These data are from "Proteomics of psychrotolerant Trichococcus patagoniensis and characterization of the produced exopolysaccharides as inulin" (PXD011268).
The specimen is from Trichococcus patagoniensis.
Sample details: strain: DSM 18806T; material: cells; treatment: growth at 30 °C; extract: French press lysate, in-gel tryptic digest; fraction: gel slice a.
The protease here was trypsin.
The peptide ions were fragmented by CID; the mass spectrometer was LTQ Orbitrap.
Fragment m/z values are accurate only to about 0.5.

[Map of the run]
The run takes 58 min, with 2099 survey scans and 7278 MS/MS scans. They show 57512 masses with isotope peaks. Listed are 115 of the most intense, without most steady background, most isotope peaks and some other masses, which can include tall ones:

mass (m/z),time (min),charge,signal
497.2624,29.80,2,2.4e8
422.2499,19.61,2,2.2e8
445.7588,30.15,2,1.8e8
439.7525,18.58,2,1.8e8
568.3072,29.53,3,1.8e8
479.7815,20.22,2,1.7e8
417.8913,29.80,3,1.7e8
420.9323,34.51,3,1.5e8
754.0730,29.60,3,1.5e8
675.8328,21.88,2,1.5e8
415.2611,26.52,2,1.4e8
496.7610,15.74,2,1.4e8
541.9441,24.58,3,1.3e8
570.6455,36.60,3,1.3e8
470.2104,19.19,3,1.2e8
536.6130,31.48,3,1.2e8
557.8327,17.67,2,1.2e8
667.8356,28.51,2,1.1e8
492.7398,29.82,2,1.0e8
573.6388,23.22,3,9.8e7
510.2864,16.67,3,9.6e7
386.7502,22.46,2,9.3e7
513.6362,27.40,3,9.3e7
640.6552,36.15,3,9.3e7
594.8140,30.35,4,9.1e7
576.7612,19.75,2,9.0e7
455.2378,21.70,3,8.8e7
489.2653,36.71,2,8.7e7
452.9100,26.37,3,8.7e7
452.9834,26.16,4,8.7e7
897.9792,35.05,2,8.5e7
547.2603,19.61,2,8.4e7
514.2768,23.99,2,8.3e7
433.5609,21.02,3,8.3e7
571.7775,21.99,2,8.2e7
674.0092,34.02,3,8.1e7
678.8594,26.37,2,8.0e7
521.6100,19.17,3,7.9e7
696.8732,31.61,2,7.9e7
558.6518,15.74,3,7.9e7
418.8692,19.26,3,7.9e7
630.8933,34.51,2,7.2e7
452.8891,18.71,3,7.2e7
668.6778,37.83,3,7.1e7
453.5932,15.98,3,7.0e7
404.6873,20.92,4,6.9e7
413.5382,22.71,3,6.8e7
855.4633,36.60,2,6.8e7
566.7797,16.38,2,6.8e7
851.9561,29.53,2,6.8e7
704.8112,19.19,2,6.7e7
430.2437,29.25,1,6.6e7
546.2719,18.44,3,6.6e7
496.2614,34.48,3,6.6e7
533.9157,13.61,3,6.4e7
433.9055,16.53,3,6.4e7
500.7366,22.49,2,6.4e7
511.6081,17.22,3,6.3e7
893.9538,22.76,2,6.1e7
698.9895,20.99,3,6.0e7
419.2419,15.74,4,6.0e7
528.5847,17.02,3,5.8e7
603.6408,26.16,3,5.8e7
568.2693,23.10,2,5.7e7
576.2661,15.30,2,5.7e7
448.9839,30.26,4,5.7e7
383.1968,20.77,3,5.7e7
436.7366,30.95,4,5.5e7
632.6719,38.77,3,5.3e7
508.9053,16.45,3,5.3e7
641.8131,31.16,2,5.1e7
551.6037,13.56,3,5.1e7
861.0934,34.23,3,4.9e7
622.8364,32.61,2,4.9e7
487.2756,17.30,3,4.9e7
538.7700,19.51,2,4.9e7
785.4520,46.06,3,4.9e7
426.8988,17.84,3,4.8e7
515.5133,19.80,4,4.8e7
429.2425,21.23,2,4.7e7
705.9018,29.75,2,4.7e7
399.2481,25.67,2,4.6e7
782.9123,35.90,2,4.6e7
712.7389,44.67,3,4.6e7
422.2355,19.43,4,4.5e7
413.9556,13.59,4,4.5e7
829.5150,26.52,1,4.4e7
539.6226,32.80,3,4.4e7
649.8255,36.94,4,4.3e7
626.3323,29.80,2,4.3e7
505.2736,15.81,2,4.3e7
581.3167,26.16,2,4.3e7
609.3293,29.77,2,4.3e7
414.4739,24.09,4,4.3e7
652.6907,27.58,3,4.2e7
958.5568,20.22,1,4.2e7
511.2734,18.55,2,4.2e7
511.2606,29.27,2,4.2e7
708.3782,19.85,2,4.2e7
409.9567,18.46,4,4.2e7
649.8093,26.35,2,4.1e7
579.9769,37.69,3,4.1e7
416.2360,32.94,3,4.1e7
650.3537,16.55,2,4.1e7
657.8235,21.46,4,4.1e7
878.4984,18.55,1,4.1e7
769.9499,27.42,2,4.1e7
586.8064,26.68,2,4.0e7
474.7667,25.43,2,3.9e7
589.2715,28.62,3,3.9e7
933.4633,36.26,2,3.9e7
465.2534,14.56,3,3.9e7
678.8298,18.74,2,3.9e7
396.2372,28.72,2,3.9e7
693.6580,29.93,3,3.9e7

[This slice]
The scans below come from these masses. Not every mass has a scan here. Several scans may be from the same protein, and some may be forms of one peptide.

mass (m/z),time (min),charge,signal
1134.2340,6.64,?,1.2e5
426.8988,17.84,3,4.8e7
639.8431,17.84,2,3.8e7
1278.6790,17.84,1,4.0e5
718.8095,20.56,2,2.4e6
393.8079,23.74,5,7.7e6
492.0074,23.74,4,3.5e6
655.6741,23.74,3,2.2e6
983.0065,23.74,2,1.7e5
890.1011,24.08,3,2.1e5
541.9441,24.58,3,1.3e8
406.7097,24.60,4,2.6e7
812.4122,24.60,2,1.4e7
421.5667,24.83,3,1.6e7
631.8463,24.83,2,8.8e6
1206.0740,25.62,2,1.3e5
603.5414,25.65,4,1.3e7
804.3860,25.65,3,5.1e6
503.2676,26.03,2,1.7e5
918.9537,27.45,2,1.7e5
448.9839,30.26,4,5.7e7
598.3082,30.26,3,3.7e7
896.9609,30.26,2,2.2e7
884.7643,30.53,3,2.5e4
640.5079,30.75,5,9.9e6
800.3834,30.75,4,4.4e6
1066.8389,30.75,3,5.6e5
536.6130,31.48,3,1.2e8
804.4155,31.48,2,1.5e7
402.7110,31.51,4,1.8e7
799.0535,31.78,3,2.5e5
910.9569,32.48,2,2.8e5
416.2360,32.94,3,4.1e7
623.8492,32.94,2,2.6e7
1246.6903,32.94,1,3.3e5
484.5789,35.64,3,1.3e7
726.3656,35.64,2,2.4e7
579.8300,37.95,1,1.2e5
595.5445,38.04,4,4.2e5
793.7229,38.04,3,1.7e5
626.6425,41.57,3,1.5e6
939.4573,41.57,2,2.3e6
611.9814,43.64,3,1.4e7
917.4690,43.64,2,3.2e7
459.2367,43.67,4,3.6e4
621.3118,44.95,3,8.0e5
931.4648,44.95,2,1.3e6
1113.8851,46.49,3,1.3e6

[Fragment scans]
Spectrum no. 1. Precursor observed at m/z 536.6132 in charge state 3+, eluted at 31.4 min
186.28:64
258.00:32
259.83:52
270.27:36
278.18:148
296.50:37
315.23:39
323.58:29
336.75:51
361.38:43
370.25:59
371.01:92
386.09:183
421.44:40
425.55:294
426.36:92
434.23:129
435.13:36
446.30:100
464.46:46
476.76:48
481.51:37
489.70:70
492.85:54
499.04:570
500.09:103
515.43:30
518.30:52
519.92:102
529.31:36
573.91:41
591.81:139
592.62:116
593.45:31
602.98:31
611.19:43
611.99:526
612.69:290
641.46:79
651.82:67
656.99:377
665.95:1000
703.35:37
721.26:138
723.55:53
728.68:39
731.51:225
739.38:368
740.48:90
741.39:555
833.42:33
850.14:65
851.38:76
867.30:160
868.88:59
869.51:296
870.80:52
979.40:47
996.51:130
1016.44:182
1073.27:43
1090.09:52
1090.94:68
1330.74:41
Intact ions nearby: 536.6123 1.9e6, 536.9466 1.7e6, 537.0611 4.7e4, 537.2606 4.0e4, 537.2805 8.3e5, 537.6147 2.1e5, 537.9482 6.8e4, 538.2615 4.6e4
What each peak is:
278.18,y2
739.38,y6
370.25,y6++
867.30,y7
434.23,y7++
996.51,y8
499.04,y8++
611.99,y10++
386.09,b3
741.39,b6
869.51,b7
1016.44,b8
1330.74,b11
665.95,b11++
731.51,b12++
518.30,y4-NH3
656.99,b11-H2O++
371.01,b6++ or y9+++
740.48,y6 13C
Putative peptide: RNDLIEQFGKEMK (very strong, 99%)
Protein: Aldehyde-alcohol dehydrogenase (C8U37_1337, A0A2T5I843)

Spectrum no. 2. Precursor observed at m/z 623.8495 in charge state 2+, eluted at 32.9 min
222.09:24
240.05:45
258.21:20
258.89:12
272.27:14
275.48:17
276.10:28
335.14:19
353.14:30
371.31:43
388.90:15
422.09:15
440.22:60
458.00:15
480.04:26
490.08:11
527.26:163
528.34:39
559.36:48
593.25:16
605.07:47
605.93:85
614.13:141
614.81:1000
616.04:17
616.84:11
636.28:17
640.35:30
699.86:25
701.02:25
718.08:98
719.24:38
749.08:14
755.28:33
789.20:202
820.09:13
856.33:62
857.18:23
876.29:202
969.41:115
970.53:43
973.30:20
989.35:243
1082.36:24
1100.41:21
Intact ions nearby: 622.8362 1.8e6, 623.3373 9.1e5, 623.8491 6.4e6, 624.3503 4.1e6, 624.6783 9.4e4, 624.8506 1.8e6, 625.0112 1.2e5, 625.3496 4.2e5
What each peak is:
480.04,y4
789.20,y7
876.29,y8
989.35,y9
559.36,y10++
969.41,b9
240.05,b2-H2O
353.14,b3-H2O
440.22,b4-H2O
1082.36,b10-H2O
527.26,a5
614.81,p-H2O++
970.53,b9 13C
Putative peptide: EKLSPVLAMMK (very strong, 99%)
Protein: Aldehyde-alcohol dehydrogenase (C8U37_1337, A0A2T5I843)

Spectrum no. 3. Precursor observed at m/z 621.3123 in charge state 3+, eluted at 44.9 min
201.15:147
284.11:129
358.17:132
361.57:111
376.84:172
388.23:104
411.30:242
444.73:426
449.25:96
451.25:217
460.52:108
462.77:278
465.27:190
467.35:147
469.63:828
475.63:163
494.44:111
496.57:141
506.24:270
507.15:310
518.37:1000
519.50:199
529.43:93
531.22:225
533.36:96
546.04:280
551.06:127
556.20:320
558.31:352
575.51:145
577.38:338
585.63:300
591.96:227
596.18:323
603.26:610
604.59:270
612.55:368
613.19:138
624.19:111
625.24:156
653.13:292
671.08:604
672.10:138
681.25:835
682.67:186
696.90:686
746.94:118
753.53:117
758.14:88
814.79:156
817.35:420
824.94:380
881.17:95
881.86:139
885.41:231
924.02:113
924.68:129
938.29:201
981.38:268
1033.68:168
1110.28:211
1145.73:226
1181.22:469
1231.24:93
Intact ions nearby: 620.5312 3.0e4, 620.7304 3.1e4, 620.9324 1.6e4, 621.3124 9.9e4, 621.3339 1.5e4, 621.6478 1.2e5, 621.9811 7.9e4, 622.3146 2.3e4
What each peak is:
681.25,y5
881.17,y7
938.29,y8
469.63,y8++
596.18,y11++
358.17,b3
558.31,b5
671.08,b6
462.77,b9++
981.38,b10
653.13,y12++ or b6-H2O
672.10,b6 13C
Putative peptide: MLIAELPGVGAEYPMS[Formyl]R (strong, 85%)
Protein: Aldehyde-alcohol dehydrogenase (C8U37_1337, A0A2T5I843)

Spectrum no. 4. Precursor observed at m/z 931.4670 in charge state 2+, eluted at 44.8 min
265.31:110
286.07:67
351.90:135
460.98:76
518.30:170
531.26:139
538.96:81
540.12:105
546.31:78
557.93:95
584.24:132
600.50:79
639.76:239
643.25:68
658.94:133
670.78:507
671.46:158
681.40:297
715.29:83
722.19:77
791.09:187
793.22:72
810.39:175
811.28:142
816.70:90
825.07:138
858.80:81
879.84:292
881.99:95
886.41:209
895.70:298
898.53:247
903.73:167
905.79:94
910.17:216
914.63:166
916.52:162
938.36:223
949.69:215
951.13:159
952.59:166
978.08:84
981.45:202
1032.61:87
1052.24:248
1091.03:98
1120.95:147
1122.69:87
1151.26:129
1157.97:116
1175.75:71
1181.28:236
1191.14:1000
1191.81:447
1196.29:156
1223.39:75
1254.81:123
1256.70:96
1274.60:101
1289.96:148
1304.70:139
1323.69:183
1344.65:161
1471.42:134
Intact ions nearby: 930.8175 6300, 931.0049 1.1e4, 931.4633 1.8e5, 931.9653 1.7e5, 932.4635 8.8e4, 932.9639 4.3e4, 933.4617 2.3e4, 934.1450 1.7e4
Same neutral mass as scan 3, at another charge and at about the same time. The peaks in common include scan 3's b6, b10, y5 and y8.
What each peak is:
518.30,y4
681.40,y5
810.39,y6
938.36,y8
1191.14,y11
1304.70,y12
671.46,b6
981.45,b10
1344.65,b13
793.22,y6-NH3
540.12,b5-H2O
643.25,a6
Putative peptide: MLIAELPGVGAEYPMS[Formyl]R (strong, 85%)
Protein: Aldehyde-alcohol dehydrogenase (C8U37_1337, A0A2T5I843)

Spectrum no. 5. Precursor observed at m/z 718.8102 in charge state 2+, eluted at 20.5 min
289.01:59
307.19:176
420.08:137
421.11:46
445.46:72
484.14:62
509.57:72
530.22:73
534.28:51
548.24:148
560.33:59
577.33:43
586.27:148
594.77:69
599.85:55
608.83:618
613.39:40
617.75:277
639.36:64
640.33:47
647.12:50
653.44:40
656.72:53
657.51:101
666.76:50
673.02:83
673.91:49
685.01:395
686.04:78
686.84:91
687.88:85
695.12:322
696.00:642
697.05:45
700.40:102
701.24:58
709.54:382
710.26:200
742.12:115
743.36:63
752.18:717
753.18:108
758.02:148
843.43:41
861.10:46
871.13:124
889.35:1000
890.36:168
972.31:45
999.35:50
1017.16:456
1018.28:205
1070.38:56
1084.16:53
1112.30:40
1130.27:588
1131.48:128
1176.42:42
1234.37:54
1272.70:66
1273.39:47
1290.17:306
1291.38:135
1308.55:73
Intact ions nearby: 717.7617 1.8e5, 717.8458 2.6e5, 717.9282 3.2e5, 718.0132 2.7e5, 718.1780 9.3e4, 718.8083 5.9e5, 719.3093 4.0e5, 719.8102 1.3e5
What each peak is:
307.19,y2
420.08,y3
548.24,y4
695.12,y5
752.18,y6
889.35,y7
560.33,y9++
1234.37,y10
617.75,y10++
685.01,b6
742.12,b7
1017.16,b9
1130.27,b10
1290.17,b11
289.01,y2-H2O
608.83,y10-H2O++
871.13,b8-H2O
999.35,b9-H2O
1112.30,b10-H2O
1273.39,b11-NH3
861.10,a8
709.54,p-H2O++
421.11,y3 13C
686.04,b6 13C
753.18,y6 13C
890.36,y7 13C
Putative peptide: SDS[Formyl]TEHGFQLC[Carbamidomethyl]K (moderate, 80%); SDST[Formyl]EHGFQLC[Carbamidomethyl]K (very weak, 10%)
Positional isomers that this scan does not fully resolve.
Protein: Aldehyde-alcohol dehydrogenase (C8U37_1337, A0A2T5I843)

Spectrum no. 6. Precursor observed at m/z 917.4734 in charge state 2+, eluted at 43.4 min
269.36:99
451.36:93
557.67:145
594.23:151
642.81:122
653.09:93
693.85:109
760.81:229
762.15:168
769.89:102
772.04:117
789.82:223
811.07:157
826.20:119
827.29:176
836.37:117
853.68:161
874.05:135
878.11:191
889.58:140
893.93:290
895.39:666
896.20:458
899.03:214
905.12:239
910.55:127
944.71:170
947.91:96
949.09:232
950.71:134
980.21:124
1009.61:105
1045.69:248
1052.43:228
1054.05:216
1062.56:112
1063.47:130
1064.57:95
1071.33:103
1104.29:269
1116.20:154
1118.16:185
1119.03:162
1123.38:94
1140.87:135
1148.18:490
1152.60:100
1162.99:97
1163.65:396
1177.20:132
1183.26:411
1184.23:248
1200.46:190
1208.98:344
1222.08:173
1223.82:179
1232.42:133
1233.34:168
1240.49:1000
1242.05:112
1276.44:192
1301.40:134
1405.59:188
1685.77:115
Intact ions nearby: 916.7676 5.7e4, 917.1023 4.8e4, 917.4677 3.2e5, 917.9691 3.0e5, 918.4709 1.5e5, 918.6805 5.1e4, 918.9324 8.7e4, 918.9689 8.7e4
Against scan 4, this peptide measures about 27.99 Da lighter. Shifted by that mass: that scan's y5 to 653.09, y8 to 910.55, y12 to 1276.44.
What each peak is:
653.09,y5
910.55,y8
1009.61,y9
1163.65,y11
1276.44,y12
1405.59,y13
1052.43,b11
1685.77,y16-NH3
Putative peptide: MLIAELPGVGAEYPMSR (strong, 90%)
Protein: Aldehyde-alcohol dehydrogenase (C8U37_1337, A0A2T5I843)

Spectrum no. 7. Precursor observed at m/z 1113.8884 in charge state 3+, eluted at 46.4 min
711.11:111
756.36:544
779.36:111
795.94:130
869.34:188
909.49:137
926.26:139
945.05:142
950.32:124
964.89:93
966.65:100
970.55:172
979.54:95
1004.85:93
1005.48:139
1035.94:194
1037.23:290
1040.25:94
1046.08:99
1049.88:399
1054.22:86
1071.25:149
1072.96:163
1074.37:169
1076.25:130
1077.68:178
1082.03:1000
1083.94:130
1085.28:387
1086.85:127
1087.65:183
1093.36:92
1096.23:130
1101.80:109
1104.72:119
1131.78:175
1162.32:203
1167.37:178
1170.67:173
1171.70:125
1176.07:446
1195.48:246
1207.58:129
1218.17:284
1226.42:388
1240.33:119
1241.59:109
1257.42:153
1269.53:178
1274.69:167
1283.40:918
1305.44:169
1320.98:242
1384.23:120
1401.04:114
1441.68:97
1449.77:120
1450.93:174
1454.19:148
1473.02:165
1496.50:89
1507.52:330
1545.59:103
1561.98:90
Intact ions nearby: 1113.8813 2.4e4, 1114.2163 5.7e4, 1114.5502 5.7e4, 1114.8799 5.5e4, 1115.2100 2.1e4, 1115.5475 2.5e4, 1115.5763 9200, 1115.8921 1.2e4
What each peak is: no assignments
Putative peptide: not identified

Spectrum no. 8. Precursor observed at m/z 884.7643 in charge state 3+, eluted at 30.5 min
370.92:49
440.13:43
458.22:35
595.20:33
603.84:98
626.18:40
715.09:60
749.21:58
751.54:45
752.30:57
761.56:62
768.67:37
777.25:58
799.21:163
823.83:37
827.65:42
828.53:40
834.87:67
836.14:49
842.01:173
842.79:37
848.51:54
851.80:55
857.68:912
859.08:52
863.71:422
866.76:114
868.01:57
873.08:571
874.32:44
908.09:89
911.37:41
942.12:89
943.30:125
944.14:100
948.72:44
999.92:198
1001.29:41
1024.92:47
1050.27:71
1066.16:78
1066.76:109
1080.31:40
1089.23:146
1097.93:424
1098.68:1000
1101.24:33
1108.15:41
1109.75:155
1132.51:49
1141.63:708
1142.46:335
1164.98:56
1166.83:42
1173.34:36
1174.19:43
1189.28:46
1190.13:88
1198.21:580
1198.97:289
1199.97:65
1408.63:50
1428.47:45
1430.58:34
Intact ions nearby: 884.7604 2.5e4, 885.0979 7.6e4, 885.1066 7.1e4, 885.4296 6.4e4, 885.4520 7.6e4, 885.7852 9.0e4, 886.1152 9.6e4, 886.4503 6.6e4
What each peak is:
752.30,y6
603.84,y10++
1408.63,y12
908.09,y15++
943.30,y16++
999.92,y17++
1097.93,y19++
1141.63,y20++
1198.21,y21++
799.21,y21+++
842.01,y22+++
458.22,b4
1089.23,y19-H2O++
942.12,b17-H2O++
Putative peptide: EKLSPVLAMM[Oxidation]KSDSTEHGFQLC[Carbamidomethyl]K (weak, 60%); EKLSPVLAM[Oxidation]MKSDSTEHGFQLC[Carbamidomethyl]K (very weak, 35%)
Positional isomers that this scan does not fully resolve.
Protein: Aldehyde-alcohol dehydrogenase (C8U37_1337, A0A2T5I843)

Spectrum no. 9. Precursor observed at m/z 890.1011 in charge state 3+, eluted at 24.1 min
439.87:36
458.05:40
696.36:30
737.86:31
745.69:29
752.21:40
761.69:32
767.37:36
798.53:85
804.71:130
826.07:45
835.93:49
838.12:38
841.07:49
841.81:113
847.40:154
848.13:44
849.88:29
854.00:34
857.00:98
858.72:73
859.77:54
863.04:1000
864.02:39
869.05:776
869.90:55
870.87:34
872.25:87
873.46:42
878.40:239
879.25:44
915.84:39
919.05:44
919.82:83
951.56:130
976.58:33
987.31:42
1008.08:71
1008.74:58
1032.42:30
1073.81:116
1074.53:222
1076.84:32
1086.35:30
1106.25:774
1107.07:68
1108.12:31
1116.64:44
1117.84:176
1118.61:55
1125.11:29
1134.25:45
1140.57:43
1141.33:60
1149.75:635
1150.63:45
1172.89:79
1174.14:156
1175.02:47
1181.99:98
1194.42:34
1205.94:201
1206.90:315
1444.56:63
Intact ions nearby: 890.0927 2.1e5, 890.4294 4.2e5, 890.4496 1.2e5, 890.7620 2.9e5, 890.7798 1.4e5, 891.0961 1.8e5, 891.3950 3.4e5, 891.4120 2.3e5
What each peak is:
1206.90,y10
915.84,y15++
951.56,y16++
1008.08,y17++
1106.25,y19++
1149.75,y20++
1205.94,y21++
804.71,y21+++
847.40,y22+++
767.37,b7
826.07,b15++
1125.11,b20++
1181.99,b21++
798.53,y21-H2O+++
Putative peptide: EKLSPVLAM[Oxidation]M[Oxidation]KSDSTEHGFQLC[Carbamidomethyl]K (very strong, 99%)
Protein: Aldehyde-alcohol dehydrogenase (C8U37_1337, A0A2T5I843)

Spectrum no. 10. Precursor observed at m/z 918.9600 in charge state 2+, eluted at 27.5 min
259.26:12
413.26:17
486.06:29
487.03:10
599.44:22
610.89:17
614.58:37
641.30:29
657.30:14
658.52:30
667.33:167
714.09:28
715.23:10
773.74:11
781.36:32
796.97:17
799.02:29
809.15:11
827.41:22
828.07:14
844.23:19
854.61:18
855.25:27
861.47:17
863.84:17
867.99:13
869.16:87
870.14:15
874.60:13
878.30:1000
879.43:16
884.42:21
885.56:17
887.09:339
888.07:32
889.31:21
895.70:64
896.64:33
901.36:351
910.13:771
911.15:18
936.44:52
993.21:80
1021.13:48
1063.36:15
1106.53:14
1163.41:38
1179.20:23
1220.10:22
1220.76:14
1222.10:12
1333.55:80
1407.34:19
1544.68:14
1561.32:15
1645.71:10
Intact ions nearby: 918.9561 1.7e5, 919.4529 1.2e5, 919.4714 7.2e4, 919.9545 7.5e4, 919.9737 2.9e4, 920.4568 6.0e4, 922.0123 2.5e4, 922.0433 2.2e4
What each peak is:
641.30,y5
799.02,y7
936.44,y8
993.21,y9
1163.41,y11
1333.55,y13
667.33,y13++
855.25,y16++
901.36,b9
486.06,b4-H2O
714.09,b7-NH3
827.41,b8-NH3
884.42,b9-NH3
910.13,p-H2O++
715.23,b7-NH3 13C
Putative peptide: QM[Oxidation]LDLGGLGHSAS[Formyl]LHTR (moderate, 75%); QM[Oxidation]LDLGGLGHS[Formyl]ASLHTR (very weak, 5%); QM[Oxidation]LDLGGLGHSASLHT[Formyl]R (very weak, 5%)
Positional isomers that this scan does not fully resolve.
Protein: Aldehyde-alcohol dehydrogenase (C8U37_1337, A0A2T5I843)

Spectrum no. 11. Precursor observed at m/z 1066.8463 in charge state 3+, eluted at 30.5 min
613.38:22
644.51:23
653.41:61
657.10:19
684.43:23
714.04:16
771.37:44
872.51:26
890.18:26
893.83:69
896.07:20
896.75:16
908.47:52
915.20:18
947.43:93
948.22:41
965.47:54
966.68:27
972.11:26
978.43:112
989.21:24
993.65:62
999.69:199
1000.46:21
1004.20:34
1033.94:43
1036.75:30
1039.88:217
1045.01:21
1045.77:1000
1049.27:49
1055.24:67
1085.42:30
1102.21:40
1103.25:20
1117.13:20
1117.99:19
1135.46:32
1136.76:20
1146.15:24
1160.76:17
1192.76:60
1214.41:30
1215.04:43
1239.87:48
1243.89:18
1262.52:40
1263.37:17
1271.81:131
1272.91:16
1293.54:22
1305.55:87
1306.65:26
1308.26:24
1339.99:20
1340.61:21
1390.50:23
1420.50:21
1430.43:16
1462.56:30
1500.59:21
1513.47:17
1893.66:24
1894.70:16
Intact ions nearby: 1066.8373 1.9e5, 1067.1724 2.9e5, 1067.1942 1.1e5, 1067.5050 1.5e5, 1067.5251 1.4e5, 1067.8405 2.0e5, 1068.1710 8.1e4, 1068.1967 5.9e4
What each peak is:
613.38,y5
684.43,y6
771.37,y7
908.47,y8
965.47,y9
1135.46,y11
1192.76,y12
1305.55,y13
653.41,y13++
1420.50,y14
1049.27,y19++
1271.81,y23++
999.69,y27+++
989.21,b9
1262.52,b11
1390.50,b12
1893.66,b16
1004.20,b17++
1146.15,b21++
1293.54,b24++
1039.88,y19-H2O++
1085.42,b10-NH3
1500.59,b13-H2O
947.43,b16++ or y9-H2O
1263.37,b11 13C
1306.65,y13 13C
1894.70,b16 13C
Putative peptide: SDSTEHGFQLC[Carbamidomethyl]KQM[Oxidation]LDLGGLGHSASLHTR (very strong, 99%)
Protein: Aldehyde-alcohol dehydrogenase (C8U37_1337, A0A2T5I843)

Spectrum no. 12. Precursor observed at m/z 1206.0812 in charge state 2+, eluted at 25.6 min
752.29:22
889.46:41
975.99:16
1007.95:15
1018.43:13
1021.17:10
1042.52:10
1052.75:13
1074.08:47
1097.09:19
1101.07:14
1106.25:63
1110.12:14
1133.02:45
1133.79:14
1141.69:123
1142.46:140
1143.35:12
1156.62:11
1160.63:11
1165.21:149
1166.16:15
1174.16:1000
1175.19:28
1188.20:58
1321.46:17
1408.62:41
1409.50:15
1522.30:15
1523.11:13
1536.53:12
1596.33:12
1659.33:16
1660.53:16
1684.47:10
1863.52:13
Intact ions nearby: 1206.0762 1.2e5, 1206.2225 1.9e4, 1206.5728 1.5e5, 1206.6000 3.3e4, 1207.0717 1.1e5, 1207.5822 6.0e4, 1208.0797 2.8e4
What each peak is:
752.29,y6
889.46,y7
1018.43,y8
1408.62,y12
1106.25,y19++
1133.02,b20++
1409.50,y12 13C
Putative peptide: LSPVLAM[Oxidation]M[Oxidation]KSDSTEHGFQLC[Carbamidomethyl]K (strong, 90%)
Protein: Aldehyde-alcohol dehydrogenase (C8U37_1337, A0A2T5I843)

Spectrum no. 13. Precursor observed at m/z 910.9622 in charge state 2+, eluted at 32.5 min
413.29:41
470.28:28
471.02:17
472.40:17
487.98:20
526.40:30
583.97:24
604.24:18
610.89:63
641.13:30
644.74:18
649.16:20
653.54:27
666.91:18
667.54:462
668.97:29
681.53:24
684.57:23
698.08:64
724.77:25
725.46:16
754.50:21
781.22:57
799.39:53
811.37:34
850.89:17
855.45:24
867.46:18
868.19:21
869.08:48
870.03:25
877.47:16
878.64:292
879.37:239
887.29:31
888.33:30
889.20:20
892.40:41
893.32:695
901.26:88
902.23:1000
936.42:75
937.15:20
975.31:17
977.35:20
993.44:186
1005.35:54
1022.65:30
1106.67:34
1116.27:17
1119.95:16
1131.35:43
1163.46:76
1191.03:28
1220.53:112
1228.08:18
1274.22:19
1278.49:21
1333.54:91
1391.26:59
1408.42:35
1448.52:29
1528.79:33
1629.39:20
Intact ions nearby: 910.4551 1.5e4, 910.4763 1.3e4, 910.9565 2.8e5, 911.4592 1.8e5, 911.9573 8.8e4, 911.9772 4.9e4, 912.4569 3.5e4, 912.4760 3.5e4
What each peak is:
413.29,y3
526.40,y4
684.57,y6
799.39,y7
936.42,y8
993.44,y9
1106.67,y10
1163.46,y11
1220.53,y12
610.89,y12++
1333.54,y13
667.54,y13++
724.77,y14++
1022.65,b10
470.28,b4-H2O
641.13,b6-NH3
698.08,b7-NH3
811.37,b8-NH3
1005.35,b10-NH3
1278.49,b13-NH3
1528.79,b15-NH3
902.23,p-H2O++
Putative peptide: QMLDLGGLGHS[Formyl]ASLHTR (moderate, 75%); QMLDLGGLGHSAS[Formyl]LHTR (very weak, 15%)
Positional isomers that this scan does not fully resolve.
Protein: Aldehyde-alcohol dehydrogenase (C8U37_1337, A0A2T5I843)

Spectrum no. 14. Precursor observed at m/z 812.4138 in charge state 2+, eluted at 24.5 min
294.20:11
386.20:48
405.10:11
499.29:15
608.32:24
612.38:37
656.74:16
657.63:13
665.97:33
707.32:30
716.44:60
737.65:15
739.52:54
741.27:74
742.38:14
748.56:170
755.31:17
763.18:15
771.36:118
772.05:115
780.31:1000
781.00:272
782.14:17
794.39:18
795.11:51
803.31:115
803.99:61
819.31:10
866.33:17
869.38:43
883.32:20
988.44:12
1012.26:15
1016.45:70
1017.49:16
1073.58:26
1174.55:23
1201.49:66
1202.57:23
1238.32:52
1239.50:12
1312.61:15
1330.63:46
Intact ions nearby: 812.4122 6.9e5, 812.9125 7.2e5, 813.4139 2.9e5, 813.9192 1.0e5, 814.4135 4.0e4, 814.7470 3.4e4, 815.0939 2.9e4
Relative to scan 1, the neutral mass is about 16.00 Da heavier. Recurring here: scan 1's b3, b6, b7, b8, b11 and b11++. Moved by the same mass, divided by the ion's charge: that scan's b12++ to 739.52, y7 to 883.32.
What each peak is:
608.32,y5
883.32,y7
386.20,b3
612.38,b5
741.27,b6
869.38,b7
1016.45,b8
1073.58,b9
1201.49,b10
1330.63,b11
665.97,b11++
739.52,b12++
803.31,p-H2O++
742.38,b6 13C
1017.49,b8 13C
1202.57,b10 13C
Putative peptide: RNDLIEQFGKEM[Oxidation]K (very strong, 99%)
Protein: Aldehyde-alcohol dehydrogenase (C8U37_1337, A0A2T5I843)

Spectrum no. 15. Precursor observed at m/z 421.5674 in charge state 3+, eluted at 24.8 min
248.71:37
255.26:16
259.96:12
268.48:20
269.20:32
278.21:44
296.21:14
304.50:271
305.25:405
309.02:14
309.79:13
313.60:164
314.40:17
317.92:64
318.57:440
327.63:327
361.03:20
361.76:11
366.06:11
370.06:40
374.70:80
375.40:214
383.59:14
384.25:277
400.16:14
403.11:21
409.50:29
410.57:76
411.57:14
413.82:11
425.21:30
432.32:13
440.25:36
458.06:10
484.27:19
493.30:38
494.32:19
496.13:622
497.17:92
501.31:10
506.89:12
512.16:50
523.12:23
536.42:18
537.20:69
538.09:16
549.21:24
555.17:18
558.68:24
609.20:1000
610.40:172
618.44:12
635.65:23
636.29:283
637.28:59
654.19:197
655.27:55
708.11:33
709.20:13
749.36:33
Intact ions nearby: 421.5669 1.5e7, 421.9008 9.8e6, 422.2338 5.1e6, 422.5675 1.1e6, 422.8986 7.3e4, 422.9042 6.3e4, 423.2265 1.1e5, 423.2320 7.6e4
What each peak is:
425.21,y3
496.13,y4
609.20,y5
305.25,y5++
403.11,y7++
654.19,b6
327.63,b6++
384.25,b7++
493.30,b9++
440.25,b4-H2O
537.20,b5-H2O
636.29,b6-H2O
318.57,b6-H2O++
749.36,b7-H2O
375.40,b7-H2O++
497.17,y4 13C
538.09,b5-H2O 13C
655.27,b6 13C
Putative peptide: EKLSPVLAM[Oxidation]MK (strong, 95%)
Protein: Aldehyde-alcohol dehydrogenase (C8U37_1337, A0A2T5I843)

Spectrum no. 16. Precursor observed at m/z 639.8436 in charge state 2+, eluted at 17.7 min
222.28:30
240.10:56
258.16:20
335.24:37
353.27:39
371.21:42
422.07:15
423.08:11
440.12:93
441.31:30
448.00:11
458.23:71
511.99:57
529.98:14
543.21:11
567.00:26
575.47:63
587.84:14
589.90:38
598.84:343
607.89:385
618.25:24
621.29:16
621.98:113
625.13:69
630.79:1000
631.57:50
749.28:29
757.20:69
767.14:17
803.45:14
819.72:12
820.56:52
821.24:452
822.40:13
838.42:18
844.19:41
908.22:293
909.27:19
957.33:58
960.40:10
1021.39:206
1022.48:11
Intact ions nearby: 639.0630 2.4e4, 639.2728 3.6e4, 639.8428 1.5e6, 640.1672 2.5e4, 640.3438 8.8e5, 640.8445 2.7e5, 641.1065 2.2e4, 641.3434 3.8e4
Compared with scan 2, this peptide measures about 31.99 Da heavier. Moved by the same mass, divided by the ion's charge: that scan's y4 to 511.99, y7 to 821.24, y8 to 908.22, y9 to 1021.39, y10++ to 575.47.
What each peak is:
511.99,y4
625.13,y5
821.24,y7
908.22,y8
1021.39,y9
575.47,y10++
371.21,b3
458.23,b4
240.10,b2-H2O
440.12,b4-H2O
749.28,b7-H2O
957.33,a9
630.79,p-H2O++
441.31,b4-H2O 13C
822.40,y7 13C
909.27,y8 13C
1022.48,y9 13C
Putative peptide: EKLSPVLAM[Oxidation]M[Oxidation]K (very strong, 99%)
Protein: Aldehyde-alcohol dehydrogenase (C8U37_1337, A0A2T5I843)

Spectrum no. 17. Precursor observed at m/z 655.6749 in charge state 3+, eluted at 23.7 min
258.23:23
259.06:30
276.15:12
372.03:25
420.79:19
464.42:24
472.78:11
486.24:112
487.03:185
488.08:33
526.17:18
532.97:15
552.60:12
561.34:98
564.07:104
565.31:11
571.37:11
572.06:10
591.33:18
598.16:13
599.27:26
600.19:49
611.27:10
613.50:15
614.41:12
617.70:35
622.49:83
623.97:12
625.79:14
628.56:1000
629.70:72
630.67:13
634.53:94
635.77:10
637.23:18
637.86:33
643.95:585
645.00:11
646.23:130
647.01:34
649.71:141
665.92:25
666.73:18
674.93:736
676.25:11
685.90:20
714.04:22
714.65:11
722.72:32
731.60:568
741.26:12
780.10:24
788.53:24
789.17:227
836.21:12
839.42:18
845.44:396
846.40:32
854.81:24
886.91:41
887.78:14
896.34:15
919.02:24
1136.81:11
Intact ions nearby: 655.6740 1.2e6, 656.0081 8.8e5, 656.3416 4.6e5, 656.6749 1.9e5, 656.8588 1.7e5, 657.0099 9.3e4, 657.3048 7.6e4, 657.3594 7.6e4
What each peak is:
464.42,y8++
561.34,y10++
617.70,y11++
674.93,y13++
731.60,y14++
789.17,y15++
845.44,y16++
919.02,y17++
665.92,y13-H2O++
780.10,y15-H2O++
258.23,b2-H2O
259.06,b2-NH3
372.03,b3-NH3
486.24,b4-H2O
487.03,b4-NH3
600.19,b5-NH3
886.91,b17-H2O++
646.23,y12++ or a6
649.71,p-H2O+++
488.08,b4-NH3 13C
Putative peptide: QM[Oxidation]LDLGGLGHSASLHTRR (very strong, 99%)
Protein: Aldehyde-alcohol dehydrogenase (C8U37_1337, A0A2T5I843)

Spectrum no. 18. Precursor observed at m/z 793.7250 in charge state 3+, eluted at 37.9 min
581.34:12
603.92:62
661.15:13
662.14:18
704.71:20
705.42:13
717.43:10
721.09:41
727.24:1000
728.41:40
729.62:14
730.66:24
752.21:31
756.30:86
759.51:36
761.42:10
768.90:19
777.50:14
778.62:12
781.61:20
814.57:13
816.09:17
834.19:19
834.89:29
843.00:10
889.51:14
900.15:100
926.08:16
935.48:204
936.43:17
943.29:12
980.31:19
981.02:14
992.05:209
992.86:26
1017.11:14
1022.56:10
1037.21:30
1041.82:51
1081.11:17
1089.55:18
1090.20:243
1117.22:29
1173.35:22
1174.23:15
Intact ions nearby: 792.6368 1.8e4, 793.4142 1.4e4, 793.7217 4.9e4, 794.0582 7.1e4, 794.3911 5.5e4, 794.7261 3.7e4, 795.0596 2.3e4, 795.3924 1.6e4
Against scan 12, this peptide measures about 31.99 Da lighter. Recurring here: that scan's y6. Shifted by that mass, divided by the ion's charge: that scan's b20++ to 1117.22, y19++ to 1090.20.
What each peak is:
752.21,y6
603.92,y10++
704.71,y12++
900.15,y15++
935.48,y16++
992.05,y17++
1041.82,y18++
1090.20,y19++
727.24,y19+++
756.30,y20+++
1037.21,b19++
1117.22,b20++
Putative peptide: LSPVLAMMKSDSTEHGFQLC[Carbamidomethyl]K (very strong, 99%)
Protein: Aldehyde-alcohol dehydrogenase (C8U37_1337, A0A2T5I843)

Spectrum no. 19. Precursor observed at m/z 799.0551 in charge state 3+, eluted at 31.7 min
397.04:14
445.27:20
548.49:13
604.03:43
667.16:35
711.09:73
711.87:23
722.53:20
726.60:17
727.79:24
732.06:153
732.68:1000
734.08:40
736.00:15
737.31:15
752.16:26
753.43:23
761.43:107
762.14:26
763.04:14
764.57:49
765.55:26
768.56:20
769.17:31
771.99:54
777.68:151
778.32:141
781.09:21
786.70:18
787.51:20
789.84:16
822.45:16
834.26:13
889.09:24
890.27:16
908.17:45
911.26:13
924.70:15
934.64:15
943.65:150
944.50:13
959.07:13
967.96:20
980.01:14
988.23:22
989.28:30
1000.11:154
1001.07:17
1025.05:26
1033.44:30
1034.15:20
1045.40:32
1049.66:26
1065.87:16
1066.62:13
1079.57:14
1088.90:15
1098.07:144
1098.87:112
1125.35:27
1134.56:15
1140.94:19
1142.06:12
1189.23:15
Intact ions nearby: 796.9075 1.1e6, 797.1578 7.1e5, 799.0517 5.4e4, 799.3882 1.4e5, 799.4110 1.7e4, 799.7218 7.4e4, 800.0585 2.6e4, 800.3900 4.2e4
Against scan 18, this peptide measures about 15.99 Da heavier. Shared peaks include scan 18's y10++. Moved by the same mass, divided by the ion's charge: scan 18's y15++ to 908.17, y16++ to 943.65, y17++ to 1000.11, y18++ to 1049.66, y19++ to 1098.07.
What each peak is:
445.27,y7++
604.03,y10++
769.17,y13++
908.17,y15++
943.65,y16++
1000.11,y17++
1049.66,y18++
1098.07,y19++
732.68,y19+++
761.43,y20+++
Putative peptide: LSPVLAM[Oxidation]MKSDSTEHGFQLC[Carbamidomethyl]K (moderate, 75%); LSPVLAMM[Oxidation]KSDSTEHGFQLC[Carbamidomethyl]K (very weak, 25%)
Positional isomers that this scan does not fully resolve.
Protein: Aldehyde-alcohol dehydrogenase (C8U37_1337, A0A2T5I843)

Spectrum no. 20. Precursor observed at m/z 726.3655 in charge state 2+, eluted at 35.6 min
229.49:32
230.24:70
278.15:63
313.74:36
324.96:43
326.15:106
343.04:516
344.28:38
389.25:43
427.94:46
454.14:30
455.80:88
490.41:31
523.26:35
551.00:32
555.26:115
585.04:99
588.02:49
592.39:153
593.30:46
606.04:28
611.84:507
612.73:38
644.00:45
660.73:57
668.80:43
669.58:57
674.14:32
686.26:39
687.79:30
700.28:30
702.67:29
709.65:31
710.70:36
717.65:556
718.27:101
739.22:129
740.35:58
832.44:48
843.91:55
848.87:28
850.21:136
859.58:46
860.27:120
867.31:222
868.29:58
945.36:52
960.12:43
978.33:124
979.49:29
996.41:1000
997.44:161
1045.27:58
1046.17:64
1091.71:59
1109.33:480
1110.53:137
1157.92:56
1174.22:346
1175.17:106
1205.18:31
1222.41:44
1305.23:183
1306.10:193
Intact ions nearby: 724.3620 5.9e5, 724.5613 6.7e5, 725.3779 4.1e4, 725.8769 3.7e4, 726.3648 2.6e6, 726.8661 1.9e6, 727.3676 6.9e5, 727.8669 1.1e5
Compared with scan 1, this peptide measures about 156.10 Da lighter. The peaks in common include scan 1's y2, y6, y7, y8 and y10++. Shifted by that mass: scan 1's b6 to 585.04 (b5 here), b8 to 860.27 (b7 here), b11 to 1174.22 (b10 here).
What each peak is:
278.15,y2
592.39,y5
739.22,y6
867.31,y7
996.41,y8
1109.33,y9
555.26,y9++
1222.41,y10
611.84,y10++
343.04,b3
585.04,b5
860.27,b7
1045.27,b9
1174.22,b10
1305.23,b11
850.21,y7-NH3
978.33,y8-H2O
324.96,b3-H2O
326.15,b3-NH3
717.65,p-H2O++
718.27,p-NH3++
593.30,y5 13C
740.35,y6 13C
868.29,y7 13C
979.49,y8-H2O 13C
997.44,y8 13C
1110.53,y9 13C
1175.17,b10 13C
Putative peptide: NDLIEQFGKEMK (very strong, 99%)
Protein: Aldehyde-alcohol dehydrogenase (C8U37_1337, A0A2T5I843)

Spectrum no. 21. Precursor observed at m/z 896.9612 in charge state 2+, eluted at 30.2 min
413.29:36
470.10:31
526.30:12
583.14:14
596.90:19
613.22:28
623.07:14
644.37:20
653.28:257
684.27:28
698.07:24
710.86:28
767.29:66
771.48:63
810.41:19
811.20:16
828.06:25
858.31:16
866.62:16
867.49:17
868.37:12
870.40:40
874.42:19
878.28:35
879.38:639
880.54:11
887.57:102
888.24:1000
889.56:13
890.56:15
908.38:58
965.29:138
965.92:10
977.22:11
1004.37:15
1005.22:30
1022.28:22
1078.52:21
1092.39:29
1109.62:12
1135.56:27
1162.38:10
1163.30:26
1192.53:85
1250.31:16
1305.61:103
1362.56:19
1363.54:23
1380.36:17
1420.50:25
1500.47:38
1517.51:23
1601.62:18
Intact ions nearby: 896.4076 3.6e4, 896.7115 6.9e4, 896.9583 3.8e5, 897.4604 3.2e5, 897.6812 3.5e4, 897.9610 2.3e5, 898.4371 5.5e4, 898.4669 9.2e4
Against scan 11, the neutral mass is about 1405.61 Da lighter. Shared peaks include scan 11's y7, y8, y9, y11, y12, y13, y13++ and y14.
What each peak is:
413.29,y3
613.22,y5
684.27,y6
771.48,y7
908.38,y8
965.29,y9
1078.52,y10
1135.56,y11
1192.53,y12
1305.61,y13
653.28,y13++
1420.50,y14
710.86,y14++
767.29,y15++
1022.28,b10
1517.51,b15
470.10,b4-H2O
698.07,b7-NH3
1005.22,b10-NH3
1092.39,b11-NH3
1163.30,b12-NH3
1363.54,b14-NH3
1500.47,b15-NH3
888.24,p-H2O++
Putative peptide: QMLDLGGLGHSASLHTR (very strong, 99%)
Protein: Aldehyde-alcohol dehydrogenase (C8U37_1337, A0A2T5I843)

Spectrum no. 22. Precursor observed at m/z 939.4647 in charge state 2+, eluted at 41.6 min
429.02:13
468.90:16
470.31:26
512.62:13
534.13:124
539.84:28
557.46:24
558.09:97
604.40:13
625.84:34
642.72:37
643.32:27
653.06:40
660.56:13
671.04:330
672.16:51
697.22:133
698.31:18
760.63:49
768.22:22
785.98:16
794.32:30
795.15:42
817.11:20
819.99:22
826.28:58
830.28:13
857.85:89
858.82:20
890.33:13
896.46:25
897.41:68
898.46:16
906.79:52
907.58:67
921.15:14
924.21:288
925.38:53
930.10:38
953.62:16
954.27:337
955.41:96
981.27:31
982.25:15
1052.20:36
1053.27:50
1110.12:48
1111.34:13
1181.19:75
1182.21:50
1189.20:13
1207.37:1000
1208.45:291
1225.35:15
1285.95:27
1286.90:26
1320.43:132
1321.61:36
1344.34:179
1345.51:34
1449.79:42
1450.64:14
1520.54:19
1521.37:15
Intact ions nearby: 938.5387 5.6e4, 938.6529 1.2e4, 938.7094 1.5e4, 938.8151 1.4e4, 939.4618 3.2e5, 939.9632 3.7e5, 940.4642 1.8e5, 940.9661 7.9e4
Compared with scan 4, this peptide measures about 16.00 Da heavier. Recurring here: that scan's b6, b10 and b13. Moved by the same mass: scan 4's y4 to 534.13, y5 to 697.22, y6 to 826.28, y8 to 954.27, y11 to 1207.37.
What each peak is:
534.13,y4
697.22,y5
826.28,y6
897.41,y7
954.27,y8
1053.27,y9
1110.12,y10
1207.37,y11
1320.43,y12
760.63,y14++
558.09,b5
671.04,b6
768.22,b7
924.21,b9
981.27,b10
1052.20,b11
1344.34,b13
653.06,b6-H2O
643.32,a6
672.16,b6 13C
698.31,y5 13C
898.46,y7 13C
925.38,b9 13C
955.41,y8 13C
982.25,b10 13C
1208.45,y11 13C
1321.61,y12 13C
1345.51,b13 13C
Putative peptide: MLIAELPGVGAEYPM[Oxidation]S[Formyl]R (strong, 85%)
Protein: Aldehyde-alcohol dehydrogenase (C8U37_1337, A0A2T5I843)

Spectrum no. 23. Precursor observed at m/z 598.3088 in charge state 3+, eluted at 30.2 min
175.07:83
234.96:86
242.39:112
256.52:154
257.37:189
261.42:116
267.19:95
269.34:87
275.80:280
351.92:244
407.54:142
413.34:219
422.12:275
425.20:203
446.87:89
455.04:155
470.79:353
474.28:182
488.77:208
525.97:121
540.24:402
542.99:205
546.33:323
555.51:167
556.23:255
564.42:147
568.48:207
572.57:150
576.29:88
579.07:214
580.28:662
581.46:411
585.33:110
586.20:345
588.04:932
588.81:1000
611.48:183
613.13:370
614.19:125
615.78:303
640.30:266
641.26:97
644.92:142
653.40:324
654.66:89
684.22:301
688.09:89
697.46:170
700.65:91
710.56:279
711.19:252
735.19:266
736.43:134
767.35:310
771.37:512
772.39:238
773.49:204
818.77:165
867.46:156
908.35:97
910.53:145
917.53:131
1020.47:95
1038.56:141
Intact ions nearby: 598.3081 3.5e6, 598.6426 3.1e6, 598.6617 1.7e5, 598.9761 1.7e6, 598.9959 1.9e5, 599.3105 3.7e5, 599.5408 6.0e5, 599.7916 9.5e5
Same neutral mass as scan 21, at another charge and at about the same time. Recurring here: that scan's y5, y6, y7, y8, y13++, y14++ and y15++.
What each peak is:
175.07,y1
613.13,y5
684.22,y6
771.37,y7
908.35,y8
568.48,y11++
653.40,y13++
711.19,y14++
767.35,y15++
546.33,b11-H2O++
474.28,y14+++ or y9-H2O++
540.24,y10++ or b16+++
555.51,b11++ or y16+++
614.19,y5 13C
772.39,y7 13C
Putative peptide: QMLDLGGLGHSASLHTR (very strong, 99%)
Protein: Aldehyde-alcohol dehydrogenase (C8U37_1337, A0A2T5I843)

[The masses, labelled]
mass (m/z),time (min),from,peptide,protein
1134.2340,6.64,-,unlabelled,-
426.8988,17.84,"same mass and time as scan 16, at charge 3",EKLSPVLAM[Oxidation]M[Oxidation]K,Aldehyde-alcohol dehydrogenase (A0A2T5I843)
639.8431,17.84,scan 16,EKLSPVLAM[Oxidation]M[Oxidation]K,Aldehyde-alcohol dehydrogenase (A0A2T5I843)
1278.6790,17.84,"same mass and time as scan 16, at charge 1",EKLSPVLAM[Oxidation]M[Oxidation]K,Aldehyde-alcohol dehydrogenase (A0A2T5I843)
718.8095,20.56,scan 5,SDS[Formyl]TEHGFQLC[Carbamidomethyl]K (site uncertain),Aldehyde-alcohol dehydrogenase (A0A2T5I843)
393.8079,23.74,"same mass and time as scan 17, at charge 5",QM[Oxidation]LDLGGLGHSASLHTRR,Aldehyde-alcohol dehydrogenase (A0A2T5I843)
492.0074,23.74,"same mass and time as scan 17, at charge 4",QM[Oxidation]LDLGGLGHSASLHTRR,Aldehyde-alcohol dehydrogenase (A0A2T5I843)
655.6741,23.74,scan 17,QM[Oxidation]LDLGGLGHSASLHTRR,Aldehyde-alcohol dehydrogenase (A0A2T5I843)
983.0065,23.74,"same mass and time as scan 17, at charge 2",QM[Oxidation]LDLGGLGHSASLHTRR,Aldehyde-alcohol dehydrogenase (A0A2T5I843)
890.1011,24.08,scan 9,EKLSPVLAM[Oxidation]M[Oxidation]KSDSTEHGFQLC[Carbamidomethyl]K,Aldehyde-alcohol dehydrogenase (A0A2T5I843)
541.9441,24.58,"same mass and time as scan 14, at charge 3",RNDLIEQFGKEM[Oxidation]K,Aldehyde-alcohol dehydrogenase (A0A2T5I843)
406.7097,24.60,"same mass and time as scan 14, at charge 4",RNDLIEQFGKEM[Oxidation]K,Aldehyde-alcohol dehydrogenase (A0A2T5I843)
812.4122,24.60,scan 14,RNDLIEQFGKEM[Oxidation]K,Aldehyde-alcohol dehydrogenase (A0A2T5I843)
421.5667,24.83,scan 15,EKLSPVLAM[Oxidation]MK,Aldehyde-alcohol dehydrogenase (A0A2T5I843)
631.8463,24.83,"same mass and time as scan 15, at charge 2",EKLSPVLAM[Oxidation]MK,Aldehyde-alcohol dehydrogenase (A0A2T5I843)
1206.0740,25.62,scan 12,LSPVLAM[Oxidation]M[Oxidation]KSDSTEHGFQLC[Carbamidomethyl]K,Aldehyde-alcohol dehydrogenase (A0A2T5I843)
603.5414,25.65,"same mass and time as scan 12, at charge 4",LSPVLAM[Oxidation]M[Oxidation]KSDSTEHGFQLC[Carbamidomethyl]K,Aldehyde-alcohol dehydrogenase (A0A2T5I843)
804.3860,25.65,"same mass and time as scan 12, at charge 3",LSPVLAM[Oxidation]M[Oxidation]KSDSTEHGFQLC[Carbamidomethyl]K,Aldehyde-alcohol dehydrogenase (A0A2T5I843)
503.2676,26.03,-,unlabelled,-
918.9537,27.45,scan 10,QM[Oxidation]LDLGGLGHSAS[Formyl]LHTR (site uncertain),Aldehyde-alcohol dehydrogenase (A0A2T5I843)
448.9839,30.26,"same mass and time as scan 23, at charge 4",QMLDLGGLGHSASLHTR,Aldehyde-alcohol dehydrogenase (A0A2T5I843)
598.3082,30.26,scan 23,QMLDLGGLGHSASLHTR,Aldehyde-alcohol dehydrogenase (A0A2T5I843)
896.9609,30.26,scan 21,QMLDLGGLGHSASLHTR,Aldehyde-alcohol dehydrogenase (A0A2T5I843)
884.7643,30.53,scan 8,EKLSPVLAMM[Oxidation]KSDSTEHGFQLC[Carbamidomethyl]K (site uncertain),Aldehyde-alcohol dehydrogenase (A0A2T5I843)
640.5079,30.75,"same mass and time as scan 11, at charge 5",SDSTEHGFQLC[Carbamidomethyl]KQM[Oxidation]LDLGGLGHSASLHTR,Aldehyde-alcohol dehydrogenase (A0A2T5I843)
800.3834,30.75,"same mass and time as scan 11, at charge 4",SDSTEHGFQLC[Carbamidomethyl]KQM[Oxidation]LDLGGLGHSASLHTR,Aldehyde-alcohol dehydrogenase (A0A2T5I843)
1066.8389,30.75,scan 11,SDSTEHGFQLC[Carbamidomethyl]KQM[Oxidation]LDLGGLGHSASLHTR,Aldehyde-alcohol dehydrogenase (A0A2T5I843)
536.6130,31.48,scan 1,RNDLIEQFGKEMK,Aldehyde-alcohol dehydrogenase (A0A2T5I843)
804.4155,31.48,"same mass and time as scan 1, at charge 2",RNDLIEQFGKEMK,Aldehyde-alcohol dehydrogenase (A0A2T5I843)
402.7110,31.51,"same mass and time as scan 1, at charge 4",RNDLIEQFGKEMK,Aldehyde-alcohol dehydrogenase (A0A2T5I843)
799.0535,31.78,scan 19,LSPVLAM[Oxidation]MKSDSTEHGFQLC[Carbamidomethyl]K (site uncertain),Aldehyde-alcohol dehydrogenase (A0A2T5I843)
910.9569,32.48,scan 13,QMLDLGGLGHS[Formyl]ASLHTR (site uncertain),Aldehyde-alcohol dehydrogenase (A0A2T5I843)
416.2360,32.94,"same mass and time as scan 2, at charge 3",EKLSPVLAMMK,Aldehyde-alcohol dehydrogenase (A0A2T5I843)
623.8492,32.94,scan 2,EKLSPVLAMMK,Aldehyde-alcohol dehydrogenase (A0A2T5I843)
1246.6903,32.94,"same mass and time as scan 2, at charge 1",EKLSPVLAMMK,Aldehyde-alcohol dehydrogenase (A0A2T5I843)
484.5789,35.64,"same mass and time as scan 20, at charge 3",NDLIEQFGKEMK,Aldehyde-alcohol dehydrogenase (A0A2T5I843)
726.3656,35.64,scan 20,NDLIEQFGKEMK,Aldehyde-alcohol dehydrogenase (A0A2T5I843)
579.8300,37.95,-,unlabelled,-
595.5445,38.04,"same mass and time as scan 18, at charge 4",LSPVLAMMKSDSTEHGFQLC[Carbamidomethyl]K,Aldehyde-alcohol dehydrogenase (A0A2T5I843)
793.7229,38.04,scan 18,LSPVLAMMKSDSTEHGFQLC[Carbamidomethyl]K,Aldehyde-alcohol dehydrogenase (A0A2T5I843)
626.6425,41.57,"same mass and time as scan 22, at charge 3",MLIAELPGVGAEYPM[Oxidation]S[Formyl]R,Aldehyde-alcohol dehydrogenase (A0A2T5I843)
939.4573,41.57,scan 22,MLIAELPGVGAEYPM[Oxidation]S[Formyl]R,Aldehyde-alcohol dehydrogenase (A0A2T5I843)
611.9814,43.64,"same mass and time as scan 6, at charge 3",MLIAELPGVGAEYPMSR,Aldehyde-alcohol dehydrogenase (A0A2T5I843)
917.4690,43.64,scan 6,MLIAELPGVGAEYPMSR,Aldehyde-alcohol dehydrogenase (A0A2T5I843)
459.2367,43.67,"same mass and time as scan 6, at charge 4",MLIAELPGVGAEYPMSR,Aldehyde-alcohol dehydrogenase (A0A2T5I843)
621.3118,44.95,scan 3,MLIAELPGVGAEYPMS[Formyl]R,Aldehyde-alcohol dehydrogenase (A0A2T5I843)
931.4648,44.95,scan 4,MLIAELPGVGAEYPMS[Formyl]R,Aldehyde-alcohol dehydrogenase (A0A2T5I843)
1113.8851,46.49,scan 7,unlabelled,-

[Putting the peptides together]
- Scans 1, 2, 3, 4, 5, 6, 8, 9, 10, 11, 12, 13, 14, 15, 16, 17, 18, 19, 20, 21, 22 and 23: 10 peptides of Aldehyde-alcohol dehydrogenase (C8U37_1337, A0A2T5I843). These scans cover residues 332-401 of its 867 residues.